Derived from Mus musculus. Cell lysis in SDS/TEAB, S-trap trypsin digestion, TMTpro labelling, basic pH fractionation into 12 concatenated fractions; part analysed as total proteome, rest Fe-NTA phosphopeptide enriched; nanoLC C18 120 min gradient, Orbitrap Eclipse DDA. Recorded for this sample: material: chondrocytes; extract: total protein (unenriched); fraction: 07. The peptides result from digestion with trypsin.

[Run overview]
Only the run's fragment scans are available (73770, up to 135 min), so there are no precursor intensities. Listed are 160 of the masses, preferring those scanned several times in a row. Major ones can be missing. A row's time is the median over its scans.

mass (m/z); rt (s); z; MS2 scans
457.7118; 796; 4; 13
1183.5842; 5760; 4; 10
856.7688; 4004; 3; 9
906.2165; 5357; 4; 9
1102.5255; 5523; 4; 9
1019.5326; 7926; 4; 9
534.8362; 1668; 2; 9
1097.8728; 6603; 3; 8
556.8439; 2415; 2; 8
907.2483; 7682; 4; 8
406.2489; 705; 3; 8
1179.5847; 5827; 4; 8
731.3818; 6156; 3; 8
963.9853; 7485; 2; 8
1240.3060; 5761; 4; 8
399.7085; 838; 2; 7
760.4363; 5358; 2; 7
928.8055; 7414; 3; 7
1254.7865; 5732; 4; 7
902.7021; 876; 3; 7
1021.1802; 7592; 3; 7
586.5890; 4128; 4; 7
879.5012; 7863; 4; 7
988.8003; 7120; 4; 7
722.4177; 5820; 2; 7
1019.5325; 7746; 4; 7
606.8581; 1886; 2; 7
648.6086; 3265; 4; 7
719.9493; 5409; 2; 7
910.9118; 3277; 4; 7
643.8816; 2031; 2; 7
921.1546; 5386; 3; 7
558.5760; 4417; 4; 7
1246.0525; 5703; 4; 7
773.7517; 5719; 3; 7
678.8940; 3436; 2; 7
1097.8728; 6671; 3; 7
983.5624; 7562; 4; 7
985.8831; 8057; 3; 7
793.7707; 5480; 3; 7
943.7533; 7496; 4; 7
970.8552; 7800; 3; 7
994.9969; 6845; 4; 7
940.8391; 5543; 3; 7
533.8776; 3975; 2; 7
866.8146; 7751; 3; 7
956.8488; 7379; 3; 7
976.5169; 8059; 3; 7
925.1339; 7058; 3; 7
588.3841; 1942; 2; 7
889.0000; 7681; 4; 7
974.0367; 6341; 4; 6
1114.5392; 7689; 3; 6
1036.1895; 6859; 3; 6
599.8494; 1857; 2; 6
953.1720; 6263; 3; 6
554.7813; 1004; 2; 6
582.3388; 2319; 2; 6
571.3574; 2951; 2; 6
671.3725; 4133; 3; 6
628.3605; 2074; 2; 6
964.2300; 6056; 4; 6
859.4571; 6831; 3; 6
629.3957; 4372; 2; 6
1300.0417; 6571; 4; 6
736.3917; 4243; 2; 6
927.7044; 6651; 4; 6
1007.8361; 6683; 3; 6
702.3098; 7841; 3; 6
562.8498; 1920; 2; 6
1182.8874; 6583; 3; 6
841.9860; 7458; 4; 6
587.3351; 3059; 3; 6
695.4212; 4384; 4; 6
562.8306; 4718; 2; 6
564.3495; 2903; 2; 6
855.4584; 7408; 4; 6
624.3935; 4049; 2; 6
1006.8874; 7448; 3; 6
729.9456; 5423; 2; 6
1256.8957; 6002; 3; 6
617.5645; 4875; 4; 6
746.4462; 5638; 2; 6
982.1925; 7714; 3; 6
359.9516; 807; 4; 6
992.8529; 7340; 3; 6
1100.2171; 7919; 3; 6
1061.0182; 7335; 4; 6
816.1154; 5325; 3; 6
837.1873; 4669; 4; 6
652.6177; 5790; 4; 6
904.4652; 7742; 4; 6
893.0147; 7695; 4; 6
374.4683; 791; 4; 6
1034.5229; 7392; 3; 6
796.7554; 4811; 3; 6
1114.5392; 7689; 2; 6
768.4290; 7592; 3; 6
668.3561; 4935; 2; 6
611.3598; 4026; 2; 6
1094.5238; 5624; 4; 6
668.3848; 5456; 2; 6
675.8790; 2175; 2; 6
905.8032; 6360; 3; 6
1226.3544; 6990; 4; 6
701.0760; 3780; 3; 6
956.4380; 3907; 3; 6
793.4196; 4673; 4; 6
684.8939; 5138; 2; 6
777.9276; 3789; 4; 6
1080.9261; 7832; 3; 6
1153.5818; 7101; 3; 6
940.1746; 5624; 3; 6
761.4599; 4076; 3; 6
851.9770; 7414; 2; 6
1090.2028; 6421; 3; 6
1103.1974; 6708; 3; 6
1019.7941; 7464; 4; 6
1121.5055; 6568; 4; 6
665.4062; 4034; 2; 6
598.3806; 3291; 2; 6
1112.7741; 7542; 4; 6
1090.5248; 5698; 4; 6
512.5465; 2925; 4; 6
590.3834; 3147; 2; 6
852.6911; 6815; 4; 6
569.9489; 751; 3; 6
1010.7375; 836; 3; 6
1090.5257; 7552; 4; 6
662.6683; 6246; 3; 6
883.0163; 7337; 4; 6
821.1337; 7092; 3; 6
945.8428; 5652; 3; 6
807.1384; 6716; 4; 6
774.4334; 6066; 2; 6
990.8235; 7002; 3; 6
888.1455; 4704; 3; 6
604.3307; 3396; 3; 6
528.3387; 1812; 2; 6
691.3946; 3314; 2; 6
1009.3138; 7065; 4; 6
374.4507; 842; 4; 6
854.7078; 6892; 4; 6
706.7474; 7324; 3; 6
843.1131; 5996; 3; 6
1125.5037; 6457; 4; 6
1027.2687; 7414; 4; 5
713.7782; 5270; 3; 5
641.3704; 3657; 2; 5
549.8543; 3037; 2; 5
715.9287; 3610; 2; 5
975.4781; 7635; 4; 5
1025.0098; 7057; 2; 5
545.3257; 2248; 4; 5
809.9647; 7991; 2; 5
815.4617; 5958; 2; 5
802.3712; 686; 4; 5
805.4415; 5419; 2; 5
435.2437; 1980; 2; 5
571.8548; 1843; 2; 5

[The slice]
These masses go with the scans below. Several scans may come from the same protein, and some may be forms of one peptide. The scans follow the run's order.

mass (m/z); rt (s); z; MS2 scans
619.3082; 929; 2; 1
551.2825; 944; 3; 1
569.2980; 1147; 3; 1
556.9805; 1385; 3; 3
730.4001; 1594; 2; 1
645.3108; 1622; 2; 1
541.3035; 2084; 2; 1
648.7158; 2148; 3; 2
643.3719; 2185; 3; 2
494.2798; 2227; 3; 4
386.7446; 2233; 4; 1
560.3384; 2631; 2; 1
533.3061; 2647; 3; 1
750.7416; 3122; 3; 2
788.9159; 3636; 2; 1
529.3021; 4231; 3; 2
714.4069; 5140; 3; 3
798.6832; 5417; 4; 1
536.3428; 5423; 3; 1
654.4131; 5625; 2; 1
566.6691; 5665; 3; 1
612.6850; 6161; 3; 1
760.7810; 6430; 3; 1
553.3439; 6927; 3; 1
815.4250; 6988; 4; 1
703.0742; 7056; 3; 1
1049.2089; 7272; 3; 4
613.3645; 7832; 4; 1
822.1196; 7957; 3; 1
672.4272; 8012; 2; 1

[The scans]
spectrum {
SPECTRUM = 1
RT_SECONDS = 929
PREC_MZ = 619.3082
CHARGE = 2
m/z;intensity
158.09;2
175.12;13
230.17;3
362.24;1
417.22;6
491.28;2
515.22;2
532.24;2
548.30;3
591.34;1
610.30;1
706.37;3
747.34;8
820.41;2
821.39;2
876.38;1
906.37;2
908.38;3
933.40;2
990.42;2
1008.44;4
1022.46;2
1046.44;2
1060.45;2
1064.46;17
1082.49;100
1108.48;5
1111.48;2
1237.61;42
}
Peak annotations:
175.12	y1 +R
417.22	y3 +QN
532.24	y4 +N[+0.9840]
747.34	y7 +GAS
876.38	y8 +E
362.24	b1 +[+304.2071]-G
491.28	b2 +E
548.30	b3 +G
706.37	b5 +AS
821.39	b6 +N[+0.9840]
158.09	y1-NH3
515.22	y4-NH3
610.30	prec-H2O^2+
1237.61	prec
ID: [+304.2071]-GEGASN[+0.9840]QNR
Conf.: 0.90
Lower-ranked matches: [+304.2071]-GEGASNQN[+0.9840]R (0.10)
The site of the modification is ambiguous.

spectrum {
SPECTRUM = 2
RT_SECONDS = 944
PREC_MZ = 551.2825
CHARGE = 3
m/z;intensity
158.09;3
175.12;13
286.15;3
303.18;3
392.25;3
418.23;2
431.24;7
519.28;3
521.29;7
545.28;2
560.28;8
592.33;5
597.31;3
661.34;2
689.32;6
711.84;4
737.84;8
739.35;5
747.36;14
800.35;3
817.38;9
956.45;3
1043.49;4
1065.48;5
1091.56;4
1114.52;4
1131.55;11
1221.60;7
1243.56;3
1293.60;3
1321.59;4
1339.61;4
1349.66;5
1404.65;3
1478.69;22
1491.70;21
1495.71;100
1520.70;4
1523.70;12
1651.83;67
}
Peak annotations:
175.12	y1 +R
303.18	y2 +Q
431.24	y3 +Q
560.28	y4 +E
689.32	y5 +E
817.38	y6 +Q
1131.55	y9 +ASR
392.25	b1 +[+304.2071]-S
521.29	b2 +E
592.33	b3 +A
418.23	b5^2+ +SR
1221.60	b8 +QEE
1349.66	b9 +Q
158.09	y1-NH3
286.15	y2-NH3
800.35	y6-NH3
956.45	y7-NH3
1043.49	y8-NH3
1114.52	y9-NH3
1243.56	y10-NH3
545.28	prec-H2O^3+
1651.83	prec
ID: [+304.2071]-SEASRQEEQQR
Conf.: 0.99

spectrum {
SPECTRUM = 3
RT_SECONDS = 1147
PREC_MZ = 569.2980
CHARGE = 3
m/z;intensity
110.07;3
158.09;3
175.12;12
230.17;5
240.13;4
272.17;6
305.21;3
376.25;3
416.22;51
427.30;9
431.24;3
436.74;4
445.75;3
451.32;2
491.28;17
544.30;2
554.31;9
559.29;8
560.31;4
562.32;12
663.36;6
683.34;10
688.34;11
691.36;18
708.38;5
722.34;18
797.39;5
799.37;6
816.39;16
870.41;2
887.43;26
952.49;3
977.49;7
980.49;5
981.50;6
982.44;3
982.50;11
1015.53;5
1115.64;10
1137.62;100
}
Peak annotations:
175.12	y1 +R
431.24	y3 +QQ
559.29	y4 +Q
688.34	y5 +E
816.39	y6 +Q
887.43	y7 +A
445.75	b6^2+
158.09	y1-NH3
799.37	y6-NH3
870.41	y7-NH3
436.74	b6-H2O^2+
305.21	intact tag
ID: ADAEK[+304.2071]AQEQQQR
Conf.: 0.99

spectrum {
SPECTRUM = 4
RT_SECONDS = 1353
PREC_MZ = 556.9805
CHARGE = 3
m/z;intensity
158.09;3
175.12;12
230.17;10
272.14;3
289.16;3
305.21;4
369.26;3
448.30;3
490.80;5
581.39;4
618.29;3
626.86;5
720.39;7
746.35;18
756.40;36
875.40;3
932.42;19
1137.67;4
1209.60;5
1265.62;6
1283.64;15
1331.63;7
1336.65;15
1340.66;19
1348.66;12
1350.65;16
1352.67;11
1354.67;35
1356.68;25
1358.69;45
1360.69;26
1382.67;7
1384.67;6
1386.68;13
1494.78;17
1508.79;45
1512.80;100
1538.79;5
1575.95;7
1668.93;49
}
Peak annotations:
175.12	y1 +R
289.16	y2 +N
618.29	y5 +SNQ
746.35	y7 +GA
875.40	y8 +E
932.42	y9 +G
369.26	b1^2+ +[+304.2071]-K[+304.2071]
490.80	b4^2+ +GEG
626.86	b7^2+ +ASN
158.09	y1-NH3
272.14	y2-NH3
1668.93	prec
305.21	intact tag
ID: [+304.2071]-K[+304.2071]GEGASNQNR
Conf.: 0.90

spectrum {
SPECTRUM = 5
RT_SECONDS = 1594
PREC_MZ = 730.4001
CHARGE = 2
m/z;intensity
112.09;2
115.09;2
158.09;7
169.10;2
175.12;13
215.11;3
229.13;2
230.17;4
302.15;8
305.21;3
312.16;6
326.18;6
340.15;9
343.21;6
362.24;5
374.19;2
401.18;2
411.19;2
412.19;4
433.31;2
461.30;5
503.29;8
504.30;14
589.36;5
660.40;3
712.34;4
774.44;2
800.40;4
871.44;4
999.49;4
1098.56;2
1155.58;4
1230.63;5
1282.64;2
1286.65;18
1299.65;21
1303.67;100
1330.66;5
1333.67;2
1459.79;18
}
Peak annotations:
175.12	y1 +R
343.21	y3 +PA
800.40	y8
871.44	y9 +A
999.49	y10 +Q
1098.56	y11 +V
362.24	b1 +[+304.2071]-G
461.30	b2 +V
589.36	b3 +Q
660.40	b4 +A
774.44	b6 +GG
158.09	y1-NH3
229.13	y2-NH3
326.18	y3-NH3
433.31	a2
1459.79	prec
401.18	int. GSQQ
112.09	imm(R-NH3)
305.21	intact tag
ID: [+304.2071]-GVQAGGSQQPAR
Conf.: 0.99

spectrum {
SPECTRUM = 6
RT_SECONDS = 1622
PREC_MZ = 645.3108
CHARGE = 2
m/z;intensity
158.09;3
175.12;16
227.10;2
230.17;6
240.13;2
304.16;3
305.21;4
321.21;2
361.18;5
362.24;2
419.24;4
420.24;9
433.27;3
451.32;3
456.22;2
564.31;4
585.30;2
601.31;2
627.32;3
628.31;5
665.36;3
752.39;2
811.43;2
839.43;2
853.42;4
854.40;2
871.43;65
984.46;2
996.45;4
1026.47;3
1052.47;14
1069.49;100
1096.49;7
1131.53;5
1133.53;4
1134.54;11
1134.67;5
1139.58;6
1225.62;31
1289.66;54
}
Peak annotations:
175.12	y1 +R
304.16	y2 +E
362.24	b1 +[+304.2071]-G
433.27	b2 +A
564.31	b3 +M
665.36	b4 +T
752.39	b5 +S
839.43	b6 +S
158.09	y1-NH3
811.43	a6
305.21	intact tag
ID: [+304.2071]-GAMTSSM[+15.9949]ER
Conf.: 0.90

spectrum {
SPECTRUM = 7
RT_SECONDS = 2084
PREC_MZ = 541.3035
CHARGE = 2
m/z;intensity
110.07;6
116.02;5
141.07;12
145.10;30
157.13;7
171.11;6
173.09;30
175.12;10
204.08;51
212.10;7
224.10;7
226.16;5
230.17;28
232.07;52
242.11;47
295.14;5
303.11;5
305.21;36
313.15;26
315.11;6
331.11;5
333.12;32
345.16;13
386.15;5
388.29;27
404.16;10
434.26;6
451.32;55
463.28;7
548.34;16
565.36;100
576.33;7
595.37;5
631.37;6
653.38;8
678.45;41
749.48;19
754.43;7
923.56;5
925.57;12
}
Peak annotations:
451.32	y1 +K[+304.2071]
565.36	y2 +N
678.45	y3 +I
749.48	y4 +A
173.09	b2 +TA
333.12	b3 +C[+57.0215]
404.16	b4 +A
548.34	y2-NH3
315.11	b3-H2O
386.15	b4-H2O
145.10	a2
204.08	int. AC[+57.0215]-CO
232.07	int. AC[+57.0215]
303.11	int. AC[+57.0215]A
345.16	int. C[+57.0215]AI
305.21	intact tag
ID: TAC[+57.0215]AINK[+304.2071]
Conf.: 0.98

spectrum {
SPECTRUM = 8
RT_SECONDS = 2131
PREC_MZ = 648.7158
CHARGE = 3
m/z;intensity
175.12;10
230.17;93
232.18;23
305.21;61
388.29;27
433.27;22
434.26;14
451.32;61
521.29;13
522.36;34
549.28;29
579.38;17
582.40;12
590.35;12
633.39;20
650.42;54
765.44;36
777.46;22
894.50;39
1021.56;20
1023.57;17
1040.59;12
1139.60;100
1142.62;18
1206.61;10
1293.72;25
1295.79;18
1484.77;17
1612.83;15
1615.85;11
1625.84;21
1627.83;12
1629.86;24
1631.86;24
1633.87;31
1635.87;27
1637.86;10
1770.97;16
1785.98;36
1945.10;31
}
Peak annotations:
451.32	y1 +K[+304.2071]
522.36	y2 +A
650.42	y3 +Q
765.44	y4 +N[+0.9840]
1021.56	y7 +GAQ
590.35	b6^2+
633.39	y3-NH3
305.21	intact tag
ID: [+304.2071]-K[+304.2071]GEGAQN[+0.9840]QAK[+304.2071]
Conf.: 0.99

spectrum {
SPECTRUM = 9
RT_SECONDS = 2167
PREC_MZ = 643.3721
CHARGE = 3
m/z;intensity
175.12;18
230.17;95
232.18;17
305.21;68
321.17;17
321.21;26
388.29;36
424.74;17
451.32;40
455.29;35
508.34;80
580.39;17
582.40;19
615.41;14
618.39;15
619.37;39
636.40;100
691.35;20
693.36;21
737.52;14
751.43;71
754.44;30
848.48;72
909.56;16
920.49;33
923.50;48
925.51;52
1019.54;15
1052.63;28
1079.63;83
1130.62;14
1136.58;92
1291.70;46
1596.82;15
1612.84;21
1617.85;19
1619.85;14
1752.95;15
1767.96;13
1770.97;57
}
Peak annotations:
451.32	y1 +K[+304.2071]
508.34	y2 +G
636.40	y3 +Q
751.43	y4 +N[+0.9840]
848.48	y5 +P
424.74	y5^2+
1019.54	y7 +GN
737.52	b1 +[+304.2071]-K[+304.2071]
909.56	b3 +GD
455.29	b3^2+
618.39	y3-H2O
619.37	y3-NH3
305.21	intact tag
ID: [+304.2071]-K[+304.2071]GDGNPN[+0.9840]QGK[+304.2071]
Conf.: 0.99

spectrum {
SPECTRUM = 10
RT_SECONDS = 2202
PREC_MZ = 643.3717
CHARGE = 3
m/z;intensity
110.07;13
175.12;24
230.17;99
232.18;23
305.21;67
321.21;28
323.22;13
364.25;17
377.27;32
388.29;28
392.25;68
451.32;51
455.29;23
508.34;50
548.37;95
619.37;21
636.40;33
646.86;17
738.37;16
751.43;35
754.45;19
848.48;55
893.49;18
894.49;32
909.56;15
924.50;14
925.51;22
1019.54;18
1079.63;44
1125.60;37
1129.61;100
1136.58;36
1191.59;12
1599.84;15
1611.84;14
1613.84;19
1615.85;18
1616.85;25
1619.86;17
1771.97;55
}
The same precursor as scan 9. Recurring here: scan 9's b3, b3^2+, y1, y2, y3, y4, y5 and y7.
Peak annotations:
451.32	y1 +K[+304.2071]
508.34	y2 +G
636.40	y3 +Q
751.43	y4 +N[+0.9840]
848.48	y5 +P
1019.54	y7 +GN
1191.59	y9 +GD
909.56	b3 +[+304.2071]-K[+304.2071]GD
455.29	b3^2+
646.86	b7^2+
619.37	y3-NH3
305.21	intact tag
ID: [+304.2071]-K[+304.2071]GDGNPN[+0.9840]QGK[+304.2071]
Conf.: 0.99

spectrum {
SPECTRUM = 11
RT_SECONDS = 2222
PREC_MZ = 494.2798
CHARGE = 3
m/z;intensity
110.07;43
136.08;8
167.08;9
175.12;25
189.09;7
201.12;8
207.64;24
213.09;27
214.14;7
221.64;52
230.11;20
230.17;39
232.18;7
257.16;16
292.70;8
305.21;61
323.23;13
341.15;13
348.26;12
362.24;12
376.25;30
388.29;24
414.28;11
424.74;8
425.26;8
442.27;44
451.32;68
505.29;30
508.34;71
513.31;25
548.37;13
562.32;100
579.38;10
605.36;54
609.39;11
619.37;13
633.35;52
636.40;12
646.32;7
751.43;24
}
Peak annotations:
451.32	y1 +K[+304.2071]
508.34	y2 +G
636.40	y3 +Q
751.43	y4 +N[+0.9840]
424.74	y5^2+ +P
376.25	b1 +[+304.2071]-A
505.29	b2 +E
562.32	b3 +G
633.35	b4 +A
619.37	y3-NH3
348.26	a1
605.36	a4
213.09	int. PN[+0.9840]
341.15	int. PN[+0.9840]Q
305.21	intact tag
ID: [+304.2071]-AEGAPN[+0.9840]QGK[+304.2071]
Conf.: 0.99

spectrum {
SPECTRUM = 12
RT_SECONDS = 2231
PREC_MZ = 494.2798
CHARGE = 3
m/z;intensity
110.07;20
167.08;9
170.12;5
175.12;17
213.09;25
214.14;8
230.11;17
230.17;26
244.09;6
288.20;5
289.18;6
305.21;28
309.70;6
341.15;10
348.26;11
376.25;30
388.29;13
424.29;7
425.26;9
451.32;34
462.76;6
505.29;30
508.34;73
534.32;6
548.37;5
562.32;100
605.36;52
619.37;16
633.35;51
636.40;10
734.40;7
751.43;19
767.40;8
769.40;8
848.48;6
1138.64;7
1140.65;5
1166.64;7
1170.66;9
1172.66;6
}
The same precursor as scan 11 and at about the same time. Recurring here: scan 11's b1, b2, b3, b4, y1, y2, y3 and y4.
Peak annotations:
451.32	y1 +K[+304.2071]
508.34	y2 +G
636.40	y3 +Q
751.43	y4 +N[+0.9840]
848.48	y5 +P
376.25	b1 +[+304.2071]-A
505.29	b2 +E
562.32	b3 +G
633.35	b4 +A
619.37	y3-NH3
734.40	y4-NH3
348.26	a1
534.32	a3
605.36	a4
213.09	int. PN[+0.9840]
244.09	int. N[+0.9840]Q
341.15	int. PN[+0.9840]Q
305.21	intact tag
ID: [+304.2071]-AEGAPN[+0.9840]QGK[+304.2071]
Conf.: 0.99

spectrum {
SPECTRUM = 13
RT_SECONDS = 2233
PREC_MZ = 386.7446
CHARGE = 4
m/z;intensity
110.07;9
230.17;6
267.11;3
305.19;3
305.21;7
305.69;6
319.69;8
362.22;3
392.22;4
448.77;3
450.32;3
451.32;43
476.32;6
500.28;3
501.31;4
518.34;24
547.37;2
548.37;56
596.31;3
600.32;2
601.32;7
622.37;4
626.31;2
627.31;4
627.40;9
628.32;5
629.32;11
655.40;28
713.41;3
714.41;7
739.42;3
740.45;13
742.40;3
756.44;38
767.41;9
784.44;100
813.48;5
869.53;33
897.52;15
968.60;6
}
Peak annotations:
451.32	y1 +K[+304.2071]
548.37	y2 +P
518.34	b2 +[+304.2071]-GR
655.40	b3 +H
784.44	b4 +E
897.52	b5 +I
501.31	b2-NH3
319.69	b3-NH3^2+
767.41	b4-NH3
627.40	a3
756.44	a4
869.53	a5
267.11	int. HE
110.07	imm(H)
305.21	intact tag
ID: [+304.2071]-GRHEIVPK[+304.2071]
Conf.: 0.99

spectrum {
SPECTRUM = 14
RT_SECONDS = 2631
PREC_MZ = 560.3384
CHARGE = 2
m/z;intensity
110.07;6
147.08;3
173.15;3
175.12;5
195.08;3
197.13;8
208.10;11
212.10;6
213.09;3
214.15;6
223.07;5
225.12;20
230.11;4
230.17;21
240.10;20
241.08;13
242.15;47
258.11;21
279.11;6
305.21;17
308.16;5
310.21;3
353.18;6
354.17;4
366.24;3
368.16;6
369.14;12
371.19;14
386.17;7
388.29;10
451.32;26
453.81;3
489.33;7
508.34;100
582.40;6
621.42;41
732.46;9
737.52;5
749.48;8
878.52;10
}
Peak annotations:
451.32	y1 +K[+304.2071]
508.34	y2 +G
621.42	y3 +L
749.48	y4 +Q
878.52	y5 +E
242.15	b2 +LQ
371.19	b3 +E
732.46	y4-NH3
225.12	b2-NH3
353.18	b3-H2O
354.17	b3-NH3
214.15	a2
230.11	int. QE-CO
240.10	int. QE-H2O
258.11	int. QE
368.16	int. QEQ-H2O
386.17	int. QEQ
305.21	intact tag
ID: LQEQLGK[+304.2071]
Conf.: 0.99

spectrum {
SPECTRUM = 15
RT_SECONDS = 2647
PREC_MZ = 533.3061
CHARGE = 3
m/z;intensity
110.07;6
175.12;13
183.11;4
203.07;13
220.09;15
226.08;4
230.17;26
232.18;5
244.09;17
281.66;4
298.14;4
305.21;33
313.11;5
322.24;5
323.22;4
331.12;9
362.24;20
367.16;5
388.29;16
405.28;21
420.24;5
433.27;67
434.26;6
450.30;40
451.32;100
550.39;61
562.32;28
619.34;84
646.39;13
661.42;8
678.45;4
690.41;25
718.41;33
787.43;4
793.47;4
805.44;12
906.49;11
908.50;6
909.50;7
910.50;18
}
Peak annotations:
451.32	y1 +K[+304.2071]
550.39	y2 +V
678.45	y3 +Q
793.47	y4 +N[+0.9840]
433.27	b1 +[+304.2071]-Q
562.32	b2 +E
619.34	b3 +G
718.41	b4 +V
805.44	b5 +S
661.42	y3-NH3
787.43	b5-H2O
405.28	a1
690.41	a4
203.07	int. SN[+0.9840]
244.09	int. N[+0.9840]Q
313.11	int. SN[+0.9840]Q-H2O
331.12	int. SN[+0.9840]Q
305.21	intact tag
ID: [+304.2071]-QEGVSN[+0.9840]QVK[+304.2071]
Conf.: 0.99

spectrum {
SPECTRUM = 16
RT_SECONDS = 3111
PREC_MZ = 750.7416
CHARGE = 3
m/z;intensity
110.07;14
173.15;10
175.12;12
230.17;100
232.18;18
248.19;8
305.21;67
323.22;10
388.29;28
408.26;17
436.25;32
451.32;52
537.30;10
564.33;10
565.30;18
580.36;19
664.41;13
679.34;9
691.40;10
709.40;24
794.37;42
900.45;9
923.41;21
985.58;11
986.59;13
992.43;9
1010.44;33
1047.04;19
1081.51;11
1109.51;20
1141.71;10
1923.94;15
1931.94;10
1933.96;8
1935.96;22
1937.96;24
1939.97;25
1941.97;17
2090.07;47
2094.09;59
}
Peak annotations:
451.32	y1 +K[+304.2071]
580.36	y2 +E
709.40	y3 +E
1141.71	y4 +K[+304.2071]
664.41	y6^2+ +SV
436.25	b1 +[+304.2071]-M
565.30	b2 +E
679.34	b3 +N
794.37	b4 +D
923.41	b5 +E
1010.44	b6 +S
1109.51	b7 +V
900.45	b10^2+ +K[+304.2071]EE
691.40	y3-H2O
992.43	b6-H2O
408.26	a1
537.30	a2
1081.51	a7
305.21	intact tag
ID: [+304.2071]-MENDESVK[+304.2071]EEK[+304.2071]
Conf.: 0.99

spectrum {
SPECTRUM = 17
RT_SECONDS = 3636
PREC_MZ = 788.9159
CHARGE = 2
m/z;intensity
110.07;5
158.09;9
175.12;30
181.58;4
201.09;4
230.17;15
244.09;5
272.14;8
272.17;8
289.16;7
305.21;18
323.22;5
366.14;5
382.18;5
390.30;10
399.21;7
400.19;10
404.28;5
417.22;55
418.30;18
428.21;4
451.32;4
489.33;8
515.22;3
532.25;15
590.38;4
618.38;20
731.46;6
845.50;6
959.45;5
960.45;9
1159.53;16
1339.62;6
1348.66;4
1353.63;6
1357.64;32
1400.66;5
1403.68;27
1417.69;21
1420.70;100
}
Peak annotations:
175.12	y1 +R
289.16	y2 +N
417.22	y3 +Q
532.25	y4 +D
959.45	y8
1159.53	y10 +AE
418.30	b1 +[+304.2071]-L
489.33	b2 +A
618.38	b3 +E
731.46	b4 +L
845.50	b5 +N
158.09	y1-NH3
272.14	y2-NH3
399.21	y3-H2O
400.19	y3-NH3
515.22	y4-NH3
390.30	a1
590.38	a3
201.09	int. AE
244.09	int. DQ
428.21	int. AELN
305.21	intact tag
ID: [+304.2071]-LAELNAEDQNR
Conf.: 0.99

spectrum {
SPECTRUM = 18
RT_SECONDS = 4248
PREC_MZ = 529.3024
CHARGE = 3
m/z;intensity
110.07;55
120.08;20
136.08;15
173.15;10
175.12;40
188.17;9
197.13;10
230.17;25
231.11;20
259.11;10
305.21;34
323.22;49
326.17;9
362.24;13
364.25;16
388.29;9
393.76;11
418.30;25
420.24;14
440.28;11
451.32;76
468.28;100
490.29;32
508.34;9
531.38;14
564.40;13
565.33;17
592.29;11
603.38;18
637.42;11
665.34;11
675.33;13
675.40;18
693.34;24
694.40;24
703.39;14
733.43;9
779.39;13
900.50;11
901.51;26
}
Peak annotations:
451.32	y1 +K[+304.2071]
564.40	y2 +L
420.24	b1 +[+304.2071]-D
592.29	b3 +DG
693.34	b4 +T
675.33	b4-H2O
665.34	a4
305.21	intact tag
ID: [+304.2071]-DDGTLDTLK[+304.2071]
Conf.: 0.99

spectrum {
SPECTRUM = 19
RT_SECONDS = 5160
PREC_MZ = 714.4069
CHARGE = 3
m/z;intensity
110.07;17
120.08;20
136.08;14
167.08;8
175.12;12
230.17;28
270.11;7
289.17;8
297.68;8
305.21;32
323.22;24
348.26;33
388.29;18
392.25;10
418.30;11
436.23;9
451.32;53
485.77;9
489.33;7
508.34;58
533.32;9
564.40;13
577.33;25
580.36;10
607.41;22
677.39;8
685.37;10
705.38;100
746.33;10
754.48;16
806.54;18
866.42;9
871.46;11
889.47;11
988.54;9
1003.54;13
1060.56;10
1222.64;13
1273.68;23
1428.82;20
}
Peak annotations:
451.32	y1 +K[+304.2071]
580.36	y2 +E
1003.54	b3 +[+304.2071]-C[+47.9847]K[+304.2071]D
1060.56	b4 +G
120.08	imm(F)
305.21	intact tag
ID: [+304.2071]-C[+47.9847]K[+304.2071]DGVVFGVEK[+304.2071]
Conf.: 0.40

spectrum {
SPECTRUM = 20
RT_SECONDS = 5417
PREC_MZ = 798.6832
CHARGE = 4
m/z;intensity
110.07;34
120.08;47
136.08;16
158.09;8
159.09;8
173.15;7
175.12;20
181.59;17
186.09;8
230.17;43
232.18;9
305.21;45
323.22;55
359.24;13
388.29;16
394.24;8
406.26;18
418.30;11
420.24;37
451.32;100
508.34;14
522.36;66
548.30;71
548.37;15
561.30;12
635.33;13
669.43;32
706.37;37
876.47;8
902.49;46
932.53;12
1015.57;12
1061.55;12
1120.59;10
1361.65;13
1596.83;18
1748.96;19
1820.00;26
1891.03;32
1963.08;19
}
Peak annotations:
451.32	y1 +K[+304.2071]
522.36	y2 +A
669.43	y3 +F
420.24	b1 +[+304.2071]-D
548.30	b2 +Q
902.49	b6
1015.57	b7 +I
1748.96	b15
1820.00	b16 +A
1891.03	b17 +A
158.09	int. AN-CO
186.09	int. AN
120.08	imm(F)
305.21	intact tag
ID: [+304.2071]-DQPLSGIPGRPAPGTAAANANDFFAK[+304.2071]
Conf.: 0.90

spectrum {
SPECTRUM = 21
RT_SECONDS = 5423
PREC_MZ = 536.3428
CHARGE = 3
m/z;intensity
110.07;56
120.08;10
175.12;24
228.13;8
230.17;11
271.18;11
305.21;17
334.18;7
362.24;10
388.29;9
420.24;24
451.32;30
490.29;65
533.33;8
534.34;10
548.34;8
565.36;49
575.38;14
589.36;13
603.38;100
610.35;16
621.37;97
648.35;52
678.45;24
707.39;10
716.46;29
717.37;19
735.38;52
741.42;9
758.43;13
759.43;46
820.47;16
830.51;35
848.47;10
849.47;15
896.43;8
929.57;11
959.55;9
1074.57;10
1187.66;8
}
Peak annotations:
451.32	y1 +K[+304.2071]
565.36	y2 +N
678.45	y3 +L
362.24	b1 +[+304.2071]-G
490.29	b2 +Q
603.38	b3 +I
716.46	b4 +I
830.51	b5 +N
929.57	b6 +V
548.34	y2-NH3
575.38	a3
305.21	intact tag
ID: [+304.2071]-GQIINVLNK[+304.2071]
Conf.: 0.99
Probably co-isolated: [+304.2071]-DLDSLHSFVLR [z=3] - y1 175.12, b2 533.33, y4 534.34, y5 621.37, b3 648.35, b4 735.38, y6 758.43, b5 848.47

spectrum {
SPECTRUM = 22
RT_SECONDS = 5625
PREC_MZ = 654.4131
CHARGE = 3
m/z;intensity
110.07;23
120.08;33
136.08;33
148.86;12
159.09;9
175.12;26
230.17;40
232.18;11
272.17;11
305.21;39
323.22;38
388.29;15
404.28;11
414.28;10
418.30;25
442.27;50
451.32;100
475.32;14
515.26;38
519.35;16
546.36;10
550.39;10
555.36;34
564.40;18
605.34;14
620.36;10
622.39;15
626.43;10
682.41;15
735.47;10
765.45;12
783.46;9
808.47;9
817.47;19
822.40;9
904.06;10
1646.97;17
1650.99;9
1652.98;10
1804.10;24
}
Peak annotations: none
ID: no confident match

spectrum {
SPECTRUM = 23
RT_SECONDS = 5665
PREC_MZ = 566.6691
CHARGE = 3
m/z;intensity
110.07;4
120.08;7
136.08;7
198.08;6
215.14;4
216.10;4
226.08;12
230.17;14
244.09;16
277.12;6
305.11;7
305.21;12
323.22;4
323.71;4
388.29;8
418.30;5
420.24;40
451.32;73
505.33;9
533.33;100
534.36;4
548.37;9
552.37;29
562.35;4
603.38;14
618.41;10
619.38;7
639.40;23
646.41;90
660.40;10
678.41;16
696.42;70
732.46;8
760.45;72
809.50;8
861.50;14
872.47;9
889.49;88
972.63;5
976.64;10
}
Peak annotations:
451.32	y1 +K[+304.2071]
552.37	y2 +T
639.40	y3 +S
696.42	y4 +G
809.50	y5 +L
420.24	b1 +[+304.2071]-D
533.33	b2 +L
646.41	b3 +L
760.45	b4 +N
889.49	b5 +E
534.36	y2-H2O
678.41	y4-H2O
872.47	b5-NH3
505.33	a2
618.41	a3
732.46	a4
861.50	a5
216.10	int. NE-CO
226.08	int. NE-H2O
244.09	int. NE
305.21	intact tag
ID: [+304.2071]-DLLNELGSTK[+304.2071]
Conf.: 0.99

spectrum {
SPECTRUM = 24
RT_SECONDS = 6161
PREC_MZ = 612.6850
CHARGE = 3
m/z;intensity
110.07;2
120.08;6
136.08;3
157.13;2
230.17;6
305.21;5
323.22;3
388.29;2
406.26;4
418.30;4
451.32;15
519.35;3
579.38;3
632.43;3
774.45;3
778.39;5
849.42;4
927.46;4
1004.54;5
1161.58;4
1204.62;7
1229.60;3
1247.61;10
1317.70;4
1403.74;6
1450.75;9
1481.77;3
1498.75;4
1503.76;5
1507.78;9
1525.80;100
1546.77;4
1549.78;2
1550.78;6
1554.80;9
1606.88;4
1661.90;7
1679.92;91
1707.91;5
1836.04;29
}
Peak annotations:
451.32	y1 +K[+304.2071]
1004.54	y6
1204.62	y8 +AE
1317.70	y9 +L
406.26	b1 +[+304.2071]-T
519.35	b2 +I
632.43	b3 +L
1836.04	prec
305.21	intact tag
ID: [+304.2071]-TILAETEGMLK[+304.2071] plus a sodium ion in place of a proton (+21.982 Da), site not determined
Conf.: 0.40

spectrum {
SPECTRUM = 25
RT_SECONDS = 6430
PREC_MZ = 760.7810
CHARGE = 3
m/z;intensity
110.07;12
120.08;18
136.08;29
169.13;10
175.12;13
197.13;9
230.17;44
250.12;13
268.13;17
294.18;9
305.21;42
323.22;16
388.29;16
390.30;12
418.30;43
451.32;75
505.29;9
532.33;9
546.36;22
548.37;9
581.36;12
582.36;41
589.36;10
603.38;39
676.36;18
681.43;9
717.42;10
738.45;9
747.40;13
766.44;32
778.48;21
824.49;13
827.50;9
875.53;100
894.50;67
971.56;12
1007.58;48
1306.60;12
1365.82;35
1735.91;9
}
Peak annotations:
451.32	y1 +K[+304.2071]
582.36	y2 +M
681.43	y3 +V
778.48	y4 +P
875.53	y5 +P
418.30	b1 +[+304.2071]-L
546.36	b2 +Q
603.38	b3 +G
766.44	b4 +Y
894.50	b5 +Q
1007.58	b6 +L
390.30	a1
738.45	a4
169.13	int. PV-CO
197.13	int. PV
294.18	int. PPV
136.08	imm(Y)
305.21	intact tag
ID: [+304.2071]-LQGYQLPSTLPPVMK[+304.2071]
Conf.: 0.99

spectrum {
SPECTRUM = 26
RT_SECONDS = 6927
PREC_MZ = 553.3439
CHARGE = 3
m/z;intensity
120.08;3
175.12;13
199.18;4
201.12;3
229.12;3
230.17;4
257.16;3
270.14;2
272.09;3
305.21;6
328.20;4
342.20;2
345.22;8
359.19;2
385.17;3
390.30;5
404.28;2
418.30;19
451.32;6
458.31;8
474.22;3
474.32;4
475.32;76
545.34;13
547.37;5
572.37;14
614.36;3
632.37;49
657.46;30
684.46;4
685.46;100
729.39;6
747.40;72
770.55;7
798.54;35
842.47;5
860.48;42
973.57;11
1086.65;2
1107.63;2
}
Peak annotations:
175.12	y1 +R
345.22	y3 +AV
458.31	y4 +L
545.34	y5 +S
632.37	y6 +S
747.40	y7 +D
860.48	y8 +L
973.57	y9 +L
1086.65	y10 +L
418.30	b1 +[+304.2071]-L
475.32	b2 +G
572.37	b3 +P
685.46	b4 +L
798.54	b5 +L
257.16	y2-NH3
328.20	y3-NH3
614.36	y6-H2O
729.39	y7-H2O
842.47	y8-H2O
390.30	a1
657.46	a4
770.55	a5
201.12	int. SL
229.12	int. LD
342.20	int. LLD
359.19	int. SSLA
305.21	intact tag
ID: [+304.2071]-LGPLLLDSSLAVR
Conf.: 0.99

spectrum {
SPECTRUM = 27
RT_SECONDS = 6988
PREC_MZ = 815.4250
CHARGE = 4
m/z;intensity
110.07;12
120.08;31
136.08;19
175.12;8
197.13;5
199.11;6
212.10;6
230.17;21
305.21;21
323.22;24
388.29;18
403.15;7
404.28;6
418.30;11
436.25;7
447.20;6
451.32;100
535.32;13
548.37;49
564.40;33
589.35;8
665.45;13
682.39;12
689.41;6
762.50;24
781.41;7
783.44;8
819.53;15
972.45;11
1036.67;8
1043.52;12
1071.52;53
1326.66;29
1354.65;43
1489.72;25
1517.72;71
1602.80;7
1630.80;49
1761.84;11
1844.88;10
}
Peak annotations:
451.32	y1 +K[+304.2071]
564.40	y2 +I
665.45	y3 +T
762.50	y4 +P
819.53	y5 +G
972.45	b6
1071.52	b7 +V
1354.65	b9 +PW
1517.72	b10 +Y
1630.80	b11 +I
1761.84	b12 +M
1844.88	b13-H2O
1043.52	a7
1326.66	a9
1489.72	a10
1602.80	a11
197.13	int. VP
199.11	int. PT
447.20	int. PWY
110.07	imm(H)
120.08	imm(F)
136.08	imm(Y)
305.21	intact tag
ID: [+304.2071]-Q[-17.0265]GTHC[+57.0215]TVPWYIMTSEFTLGPTIK[+304.2071]
Conf.: 0.70

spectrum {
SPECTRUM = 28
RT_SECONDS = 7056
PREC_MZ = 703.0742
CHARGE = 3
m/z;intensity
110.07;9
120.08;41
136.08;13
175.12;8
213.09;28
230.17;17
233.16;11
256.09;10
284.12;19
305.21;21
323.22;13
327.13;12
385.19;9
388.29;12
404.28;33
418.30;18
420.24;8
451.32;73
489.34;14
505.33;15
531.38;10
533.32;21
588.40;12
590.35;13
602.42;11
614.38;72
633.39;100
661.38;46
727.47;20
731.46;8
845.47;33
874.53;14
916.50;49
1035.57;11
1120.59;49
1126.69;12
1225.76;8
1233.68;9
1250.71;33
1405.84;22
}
Peak annotations:
451.32	y1 +K[+304.2071]
614.38	y2 +Y
727.47	y3 +L
874.53	y4 +F
404.28	b1 +[+304.2071]-V
505.33	b2 +T
633.39	b3 +Q
845.47	b5 +PD
916.50	b6 +A
1120.59	b8 +FG
1233.68	b9 +L
213.09	int. PD
284.12	int. PDA
120.08	imm(F)
136.08	imm(Y)
305.21	intact tag
ID: [+304.2071]-VTQPDAFGLFLYK[+304.2071]
Conf.: 0.99

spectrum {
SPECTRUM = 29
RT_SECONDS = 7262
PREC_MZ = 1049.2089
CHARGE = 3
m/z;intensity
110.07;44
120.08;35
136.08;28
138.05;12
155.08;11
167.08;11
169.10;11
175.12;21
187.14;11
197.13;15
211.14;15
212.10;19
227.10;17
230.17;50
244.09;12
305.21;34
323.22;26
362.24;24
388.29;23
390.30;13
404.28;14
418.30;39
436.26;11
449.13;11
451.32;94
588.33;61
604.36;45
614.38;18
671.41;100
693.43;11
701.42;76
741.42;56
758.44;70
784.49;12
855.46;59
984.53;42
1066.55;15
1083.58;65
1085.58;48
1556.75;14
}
Peak annotations:
451.32	y1 +K[+304.2071]
614.38	y2 +Y
671.41	y3 +G
784.49	y4 +L
362.24	b1 +[+304.2071]-G
588.33	b3 +PE
701.42	b4 +L
758.44	b5 +G
984.53	b7 +PE
1085.58	b8 +T
1556.75	b13-CH4SO
155.08	int. GP
227.10	int. PE
449.13	int. M[+15.9949]EGD
136.08	imm(Y)
305.21	intact tag
ID: [+304.2071]-GPELGPETSM[+15.9949]EGDVLDTLEALGYK[+304.2071]
Conf.: 0.90

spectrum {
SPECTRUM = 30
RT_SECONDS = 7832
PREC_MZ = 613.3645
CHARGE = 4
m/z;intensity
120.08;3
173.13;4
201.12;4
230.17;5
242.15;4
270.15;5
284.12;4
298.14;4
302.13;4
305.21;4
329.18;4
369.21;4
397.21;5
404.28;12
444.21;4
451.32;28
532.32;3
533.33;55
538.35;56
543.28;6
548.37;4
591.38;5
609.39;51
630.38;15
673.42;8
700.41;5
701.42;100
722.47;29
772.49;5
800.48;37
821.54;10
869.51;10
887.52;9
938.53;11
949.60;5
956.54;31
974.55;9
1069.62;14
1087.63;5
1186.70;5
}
Peak annotations:
451.32	y1 +K[+304.2071]
538.35	y2 +S
609.39	y3 +A
722.47	y4 +L
821.54	y5 +V
949.60	y6 +Q
404.28	b1 +[+304.2071]-V
533.33	b2 +E
630.38	b3 +P
701.42	b4 +A
800.48	b5 +V
887.52	b6 +S
974.55	b7 +S
1087.63	b8 +I
1186.70	b9 +V
591.38	y3-H2O
869.51	b6-H2O
956.54	b7-H2O
1069.62	b8-H2O
673.42	a4
772.49	a5
173.13	int. SI-CO
201.12	int. SI
242.15	int. IQ
284.12	int. VN[+0.9840]S-H2O
298.14	int. EPA
302.13	int. VN[+0.9840]S
329.18	int. SIQ
397.21	int. EPAV
444.21	int. N[+0.9840]SIQ
305.21	intact tag
ID: [+304.2071]-VEPAVSSIVN[+0.9840]SIQVLASK[+304.2071]
Conf.: 0.90

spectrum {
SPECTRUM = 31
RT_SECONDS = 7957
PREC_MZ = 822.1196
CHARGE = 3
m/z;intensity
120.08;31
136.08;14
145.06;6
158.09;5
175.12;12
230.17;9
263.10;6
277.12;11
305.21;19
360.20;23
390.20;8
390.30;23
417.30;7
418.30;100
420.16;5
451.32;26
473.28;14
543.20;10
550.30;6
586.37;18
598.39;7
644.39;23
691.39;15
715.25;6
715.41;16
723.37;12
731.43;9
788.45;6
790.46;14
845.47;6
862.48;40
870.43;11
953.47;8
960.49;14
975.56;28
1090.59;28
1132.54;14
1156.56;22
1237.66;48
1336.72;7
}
Peak annotations:
451.32	y1 +K[+304.2071]
598.39	y2 +F
723.37	b4
870.43	b5 +F
1156.56	b8 +TNA
953.47	b6-H2O
120.08	imm(F)
305.21	intact tag
ID: [+304.2071]-AESMFTNAVQILEQFK[+304.2071]
Conf.: 0.90

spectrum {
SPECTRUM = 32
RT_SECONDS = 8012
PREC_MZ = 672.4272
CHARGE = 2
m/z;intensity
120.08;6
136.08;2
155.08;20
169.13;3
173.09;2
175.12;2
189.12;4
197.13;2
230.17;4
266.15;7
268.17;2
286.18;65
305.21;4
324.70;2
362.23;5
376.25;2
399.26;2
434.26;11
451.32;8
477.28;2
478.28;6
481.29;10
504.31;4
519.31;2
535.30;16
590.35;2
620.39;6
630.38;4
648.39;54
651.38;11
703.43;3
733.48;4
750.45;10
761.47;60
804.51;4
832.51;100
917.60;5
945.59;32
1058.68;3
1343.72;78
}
Peak annotations:
189.12	y2 +GL
286.18	y3 +P
399.26	y4 +L
434.26	b1 +[+304.2071]-E
535.30	b2 +T
648.39	b3 +L
761.47	b4 +L
832.51	b5 +A
945.59	b6 +L
1058.68	b7 +L
268.17	y3-H2O
630.38	b3-H2O
620.39	a3
733.48	a4
804.51	a5
917.60	a6
155.08	int. PG
305.21	intact tag
ID: [+304.2071]-ETLLALLPGL
Conf.: 0.99

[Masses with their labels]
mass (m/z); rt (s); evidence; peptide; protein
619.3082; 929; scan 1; [+304.2071]-GEGASN[+0.9840]QNR (site uncertain); Rrbp1
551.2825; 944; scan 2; [+304.2071]-SEASRQEEQQR; Rrbp1
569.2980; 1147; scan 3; ADAEK[+304.2071]AQEQQQR; Rrbp1
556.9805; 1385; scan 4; [+304.2071]-K[+304.2071]GEGASNQNR; Rrbp1
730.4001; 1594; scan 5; [+304.2071]-GVQAGGSQQPAR; Rin1
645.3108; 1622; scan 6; [+304.2071]-GAMTSSM[+15.9949]ER; Myef2
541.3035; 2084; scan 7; TAC[+57.0215]AINK[+304.2071]; Fam98b (or a close relative)
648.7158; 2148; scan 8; [+304.2071]-K[+304.2071]GEGAQN[+0.9840]QAK[+304.2071]; Rrbp1
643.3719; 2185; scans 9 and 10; [+304.2071]-K[+304.2071]GDGNPN[+0.9840]QGK[+304.2071]; Rrbp1
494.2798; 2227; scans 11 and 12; [+304.2071]-AEGAPN[+0.9840]QGK[+304.2071]; Rrbp1
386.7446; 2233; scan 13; [+304.2071]-GRHEIVPK[+304.2071]; Psma3
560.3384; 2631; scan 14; LQEQLGK[+304.2071]; Rrbp1
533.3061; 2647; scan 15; [+304.2071]-QEGVSN[+0.9840]QVK[+304.2071]; Rrbp1
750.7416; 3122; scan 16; [+304.2071]-MENDESVK[+304.2071]EEK[+304.2071]; Myef2
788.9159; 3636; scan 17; [+304.2071]-LAELNAEDQNR; Cdkn1c
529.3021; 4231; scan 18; [+304.2071]-DDGTLDTLK[+304.2071]; Heatr3
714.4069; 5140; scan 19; [+304.2071]-C[+47.9847]K[+304.2071]DGVVFGVEK[+304.2071] (only a guess); Psma3, if the peptide is right
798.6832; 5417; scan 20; [+304.2071]-DQPLSGIPGRPAPGTAAANANDFFAK[+304.2071]; Cdkn1c
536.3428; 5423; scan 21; [+304.2071]-GQIINVLNK[+304.2071]; Itsn1
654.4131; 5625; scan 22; unknown; -
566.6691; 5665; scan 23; [+304.2071]-DLLNELGSTK[+304.2071]; Wdr11
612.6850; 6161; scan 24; [+304.2071]-TILAETEGMLK[+304.2071] + a sodium ion in place of a proton (+21.982 Da) (site open) (only a guess); Rrbp1, if the peptide is right
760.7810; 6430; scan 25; [+304.2071]-LQGYQLPSTLPPVMK[+304.2071]; Itsn1
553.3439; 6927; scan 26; [+304.2071]-LGPLLLDSSLAVR; Heatr3
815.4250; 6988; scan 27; [+304.2071]-Q[-17.0265]GTHC[+57.0215]TVPWYIMTSEFTLGPTIK[+304.2071] (uncertain); Uap1l1, if the peptide is right
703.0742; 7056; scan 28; [+304.2071]-VTQPDAFGLFLYK[+304.2071]; Rin1
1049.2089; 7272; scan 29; [+304.2071]-GPELGPETSM[+15.9949]EGDVLDTLEALGYK[+304.2071]; Fam98b
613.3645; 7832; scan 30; [+304.2071]-VEPAVSSIVN[+0.9840]SIQVLASK[+304.2071]; Rrbp1
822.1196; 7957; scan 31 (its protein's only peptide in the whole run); [+304.2071]-AESMFTNAVQILEQFK[+304.2071]; Pign (rests on one peptide)
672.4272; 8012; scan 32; [+304.2071]-ETLLALLPGL; Rrbp1

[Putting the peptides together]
- Scans 1, 2, 3, 4, 8, 9, 10, 11, 12, 14, 15, 30 and 32: 11 peptides of Ribosome-binding protein 1 (Rrbp1, Q99PL5). These scans cover residues 149-166, 220-229, 722-741, 753-761, 773-781, 1045-1055, 1106-1117, 1265-1274 and 1586-1592 of its 1605 residues. Scan 24 may belong here too.
- Scans 5 and 28: 2 peptides of Ras and Rab interactor 1 (Rin1, Q921Q7). These scans cover residues 42-53 and 654-666 of its 763 residues.
- Scans 6 and 16: 2 peptides of Myelin expression factor 2 (Myef2, Q8C854). These scans cover residues 45-55 and 398-406 of its 591 residues.
- Scans 7 and 29: 2 peptides of Protein FAM98B (Fam98b, Q80VD1). These scans cover residues 3-26 and 293-299 of its 429 residues. 1 of the peptides could also come from a close relative.
- Scans 17 and 20: 2 peptides of Cyclin-dependent kinase inhibitor 1C (Cdkn1c, P49919). These scans cover residues 52-62 and 284-309 of its 348 residues.
- Scans 18 and 26: 2 peptides of HEAT repeat-containing protein 3 (Heatr3, Q8BQM4). These scans cover residues 84-96 and 572-580 of its 679 residues.
- Scans 21 and 25: 2 peptides of Intersectin-1 (Itsn1, Q9Z0R4). These scans cover residues 89-103 and 1172-1180 of its 1714 residues.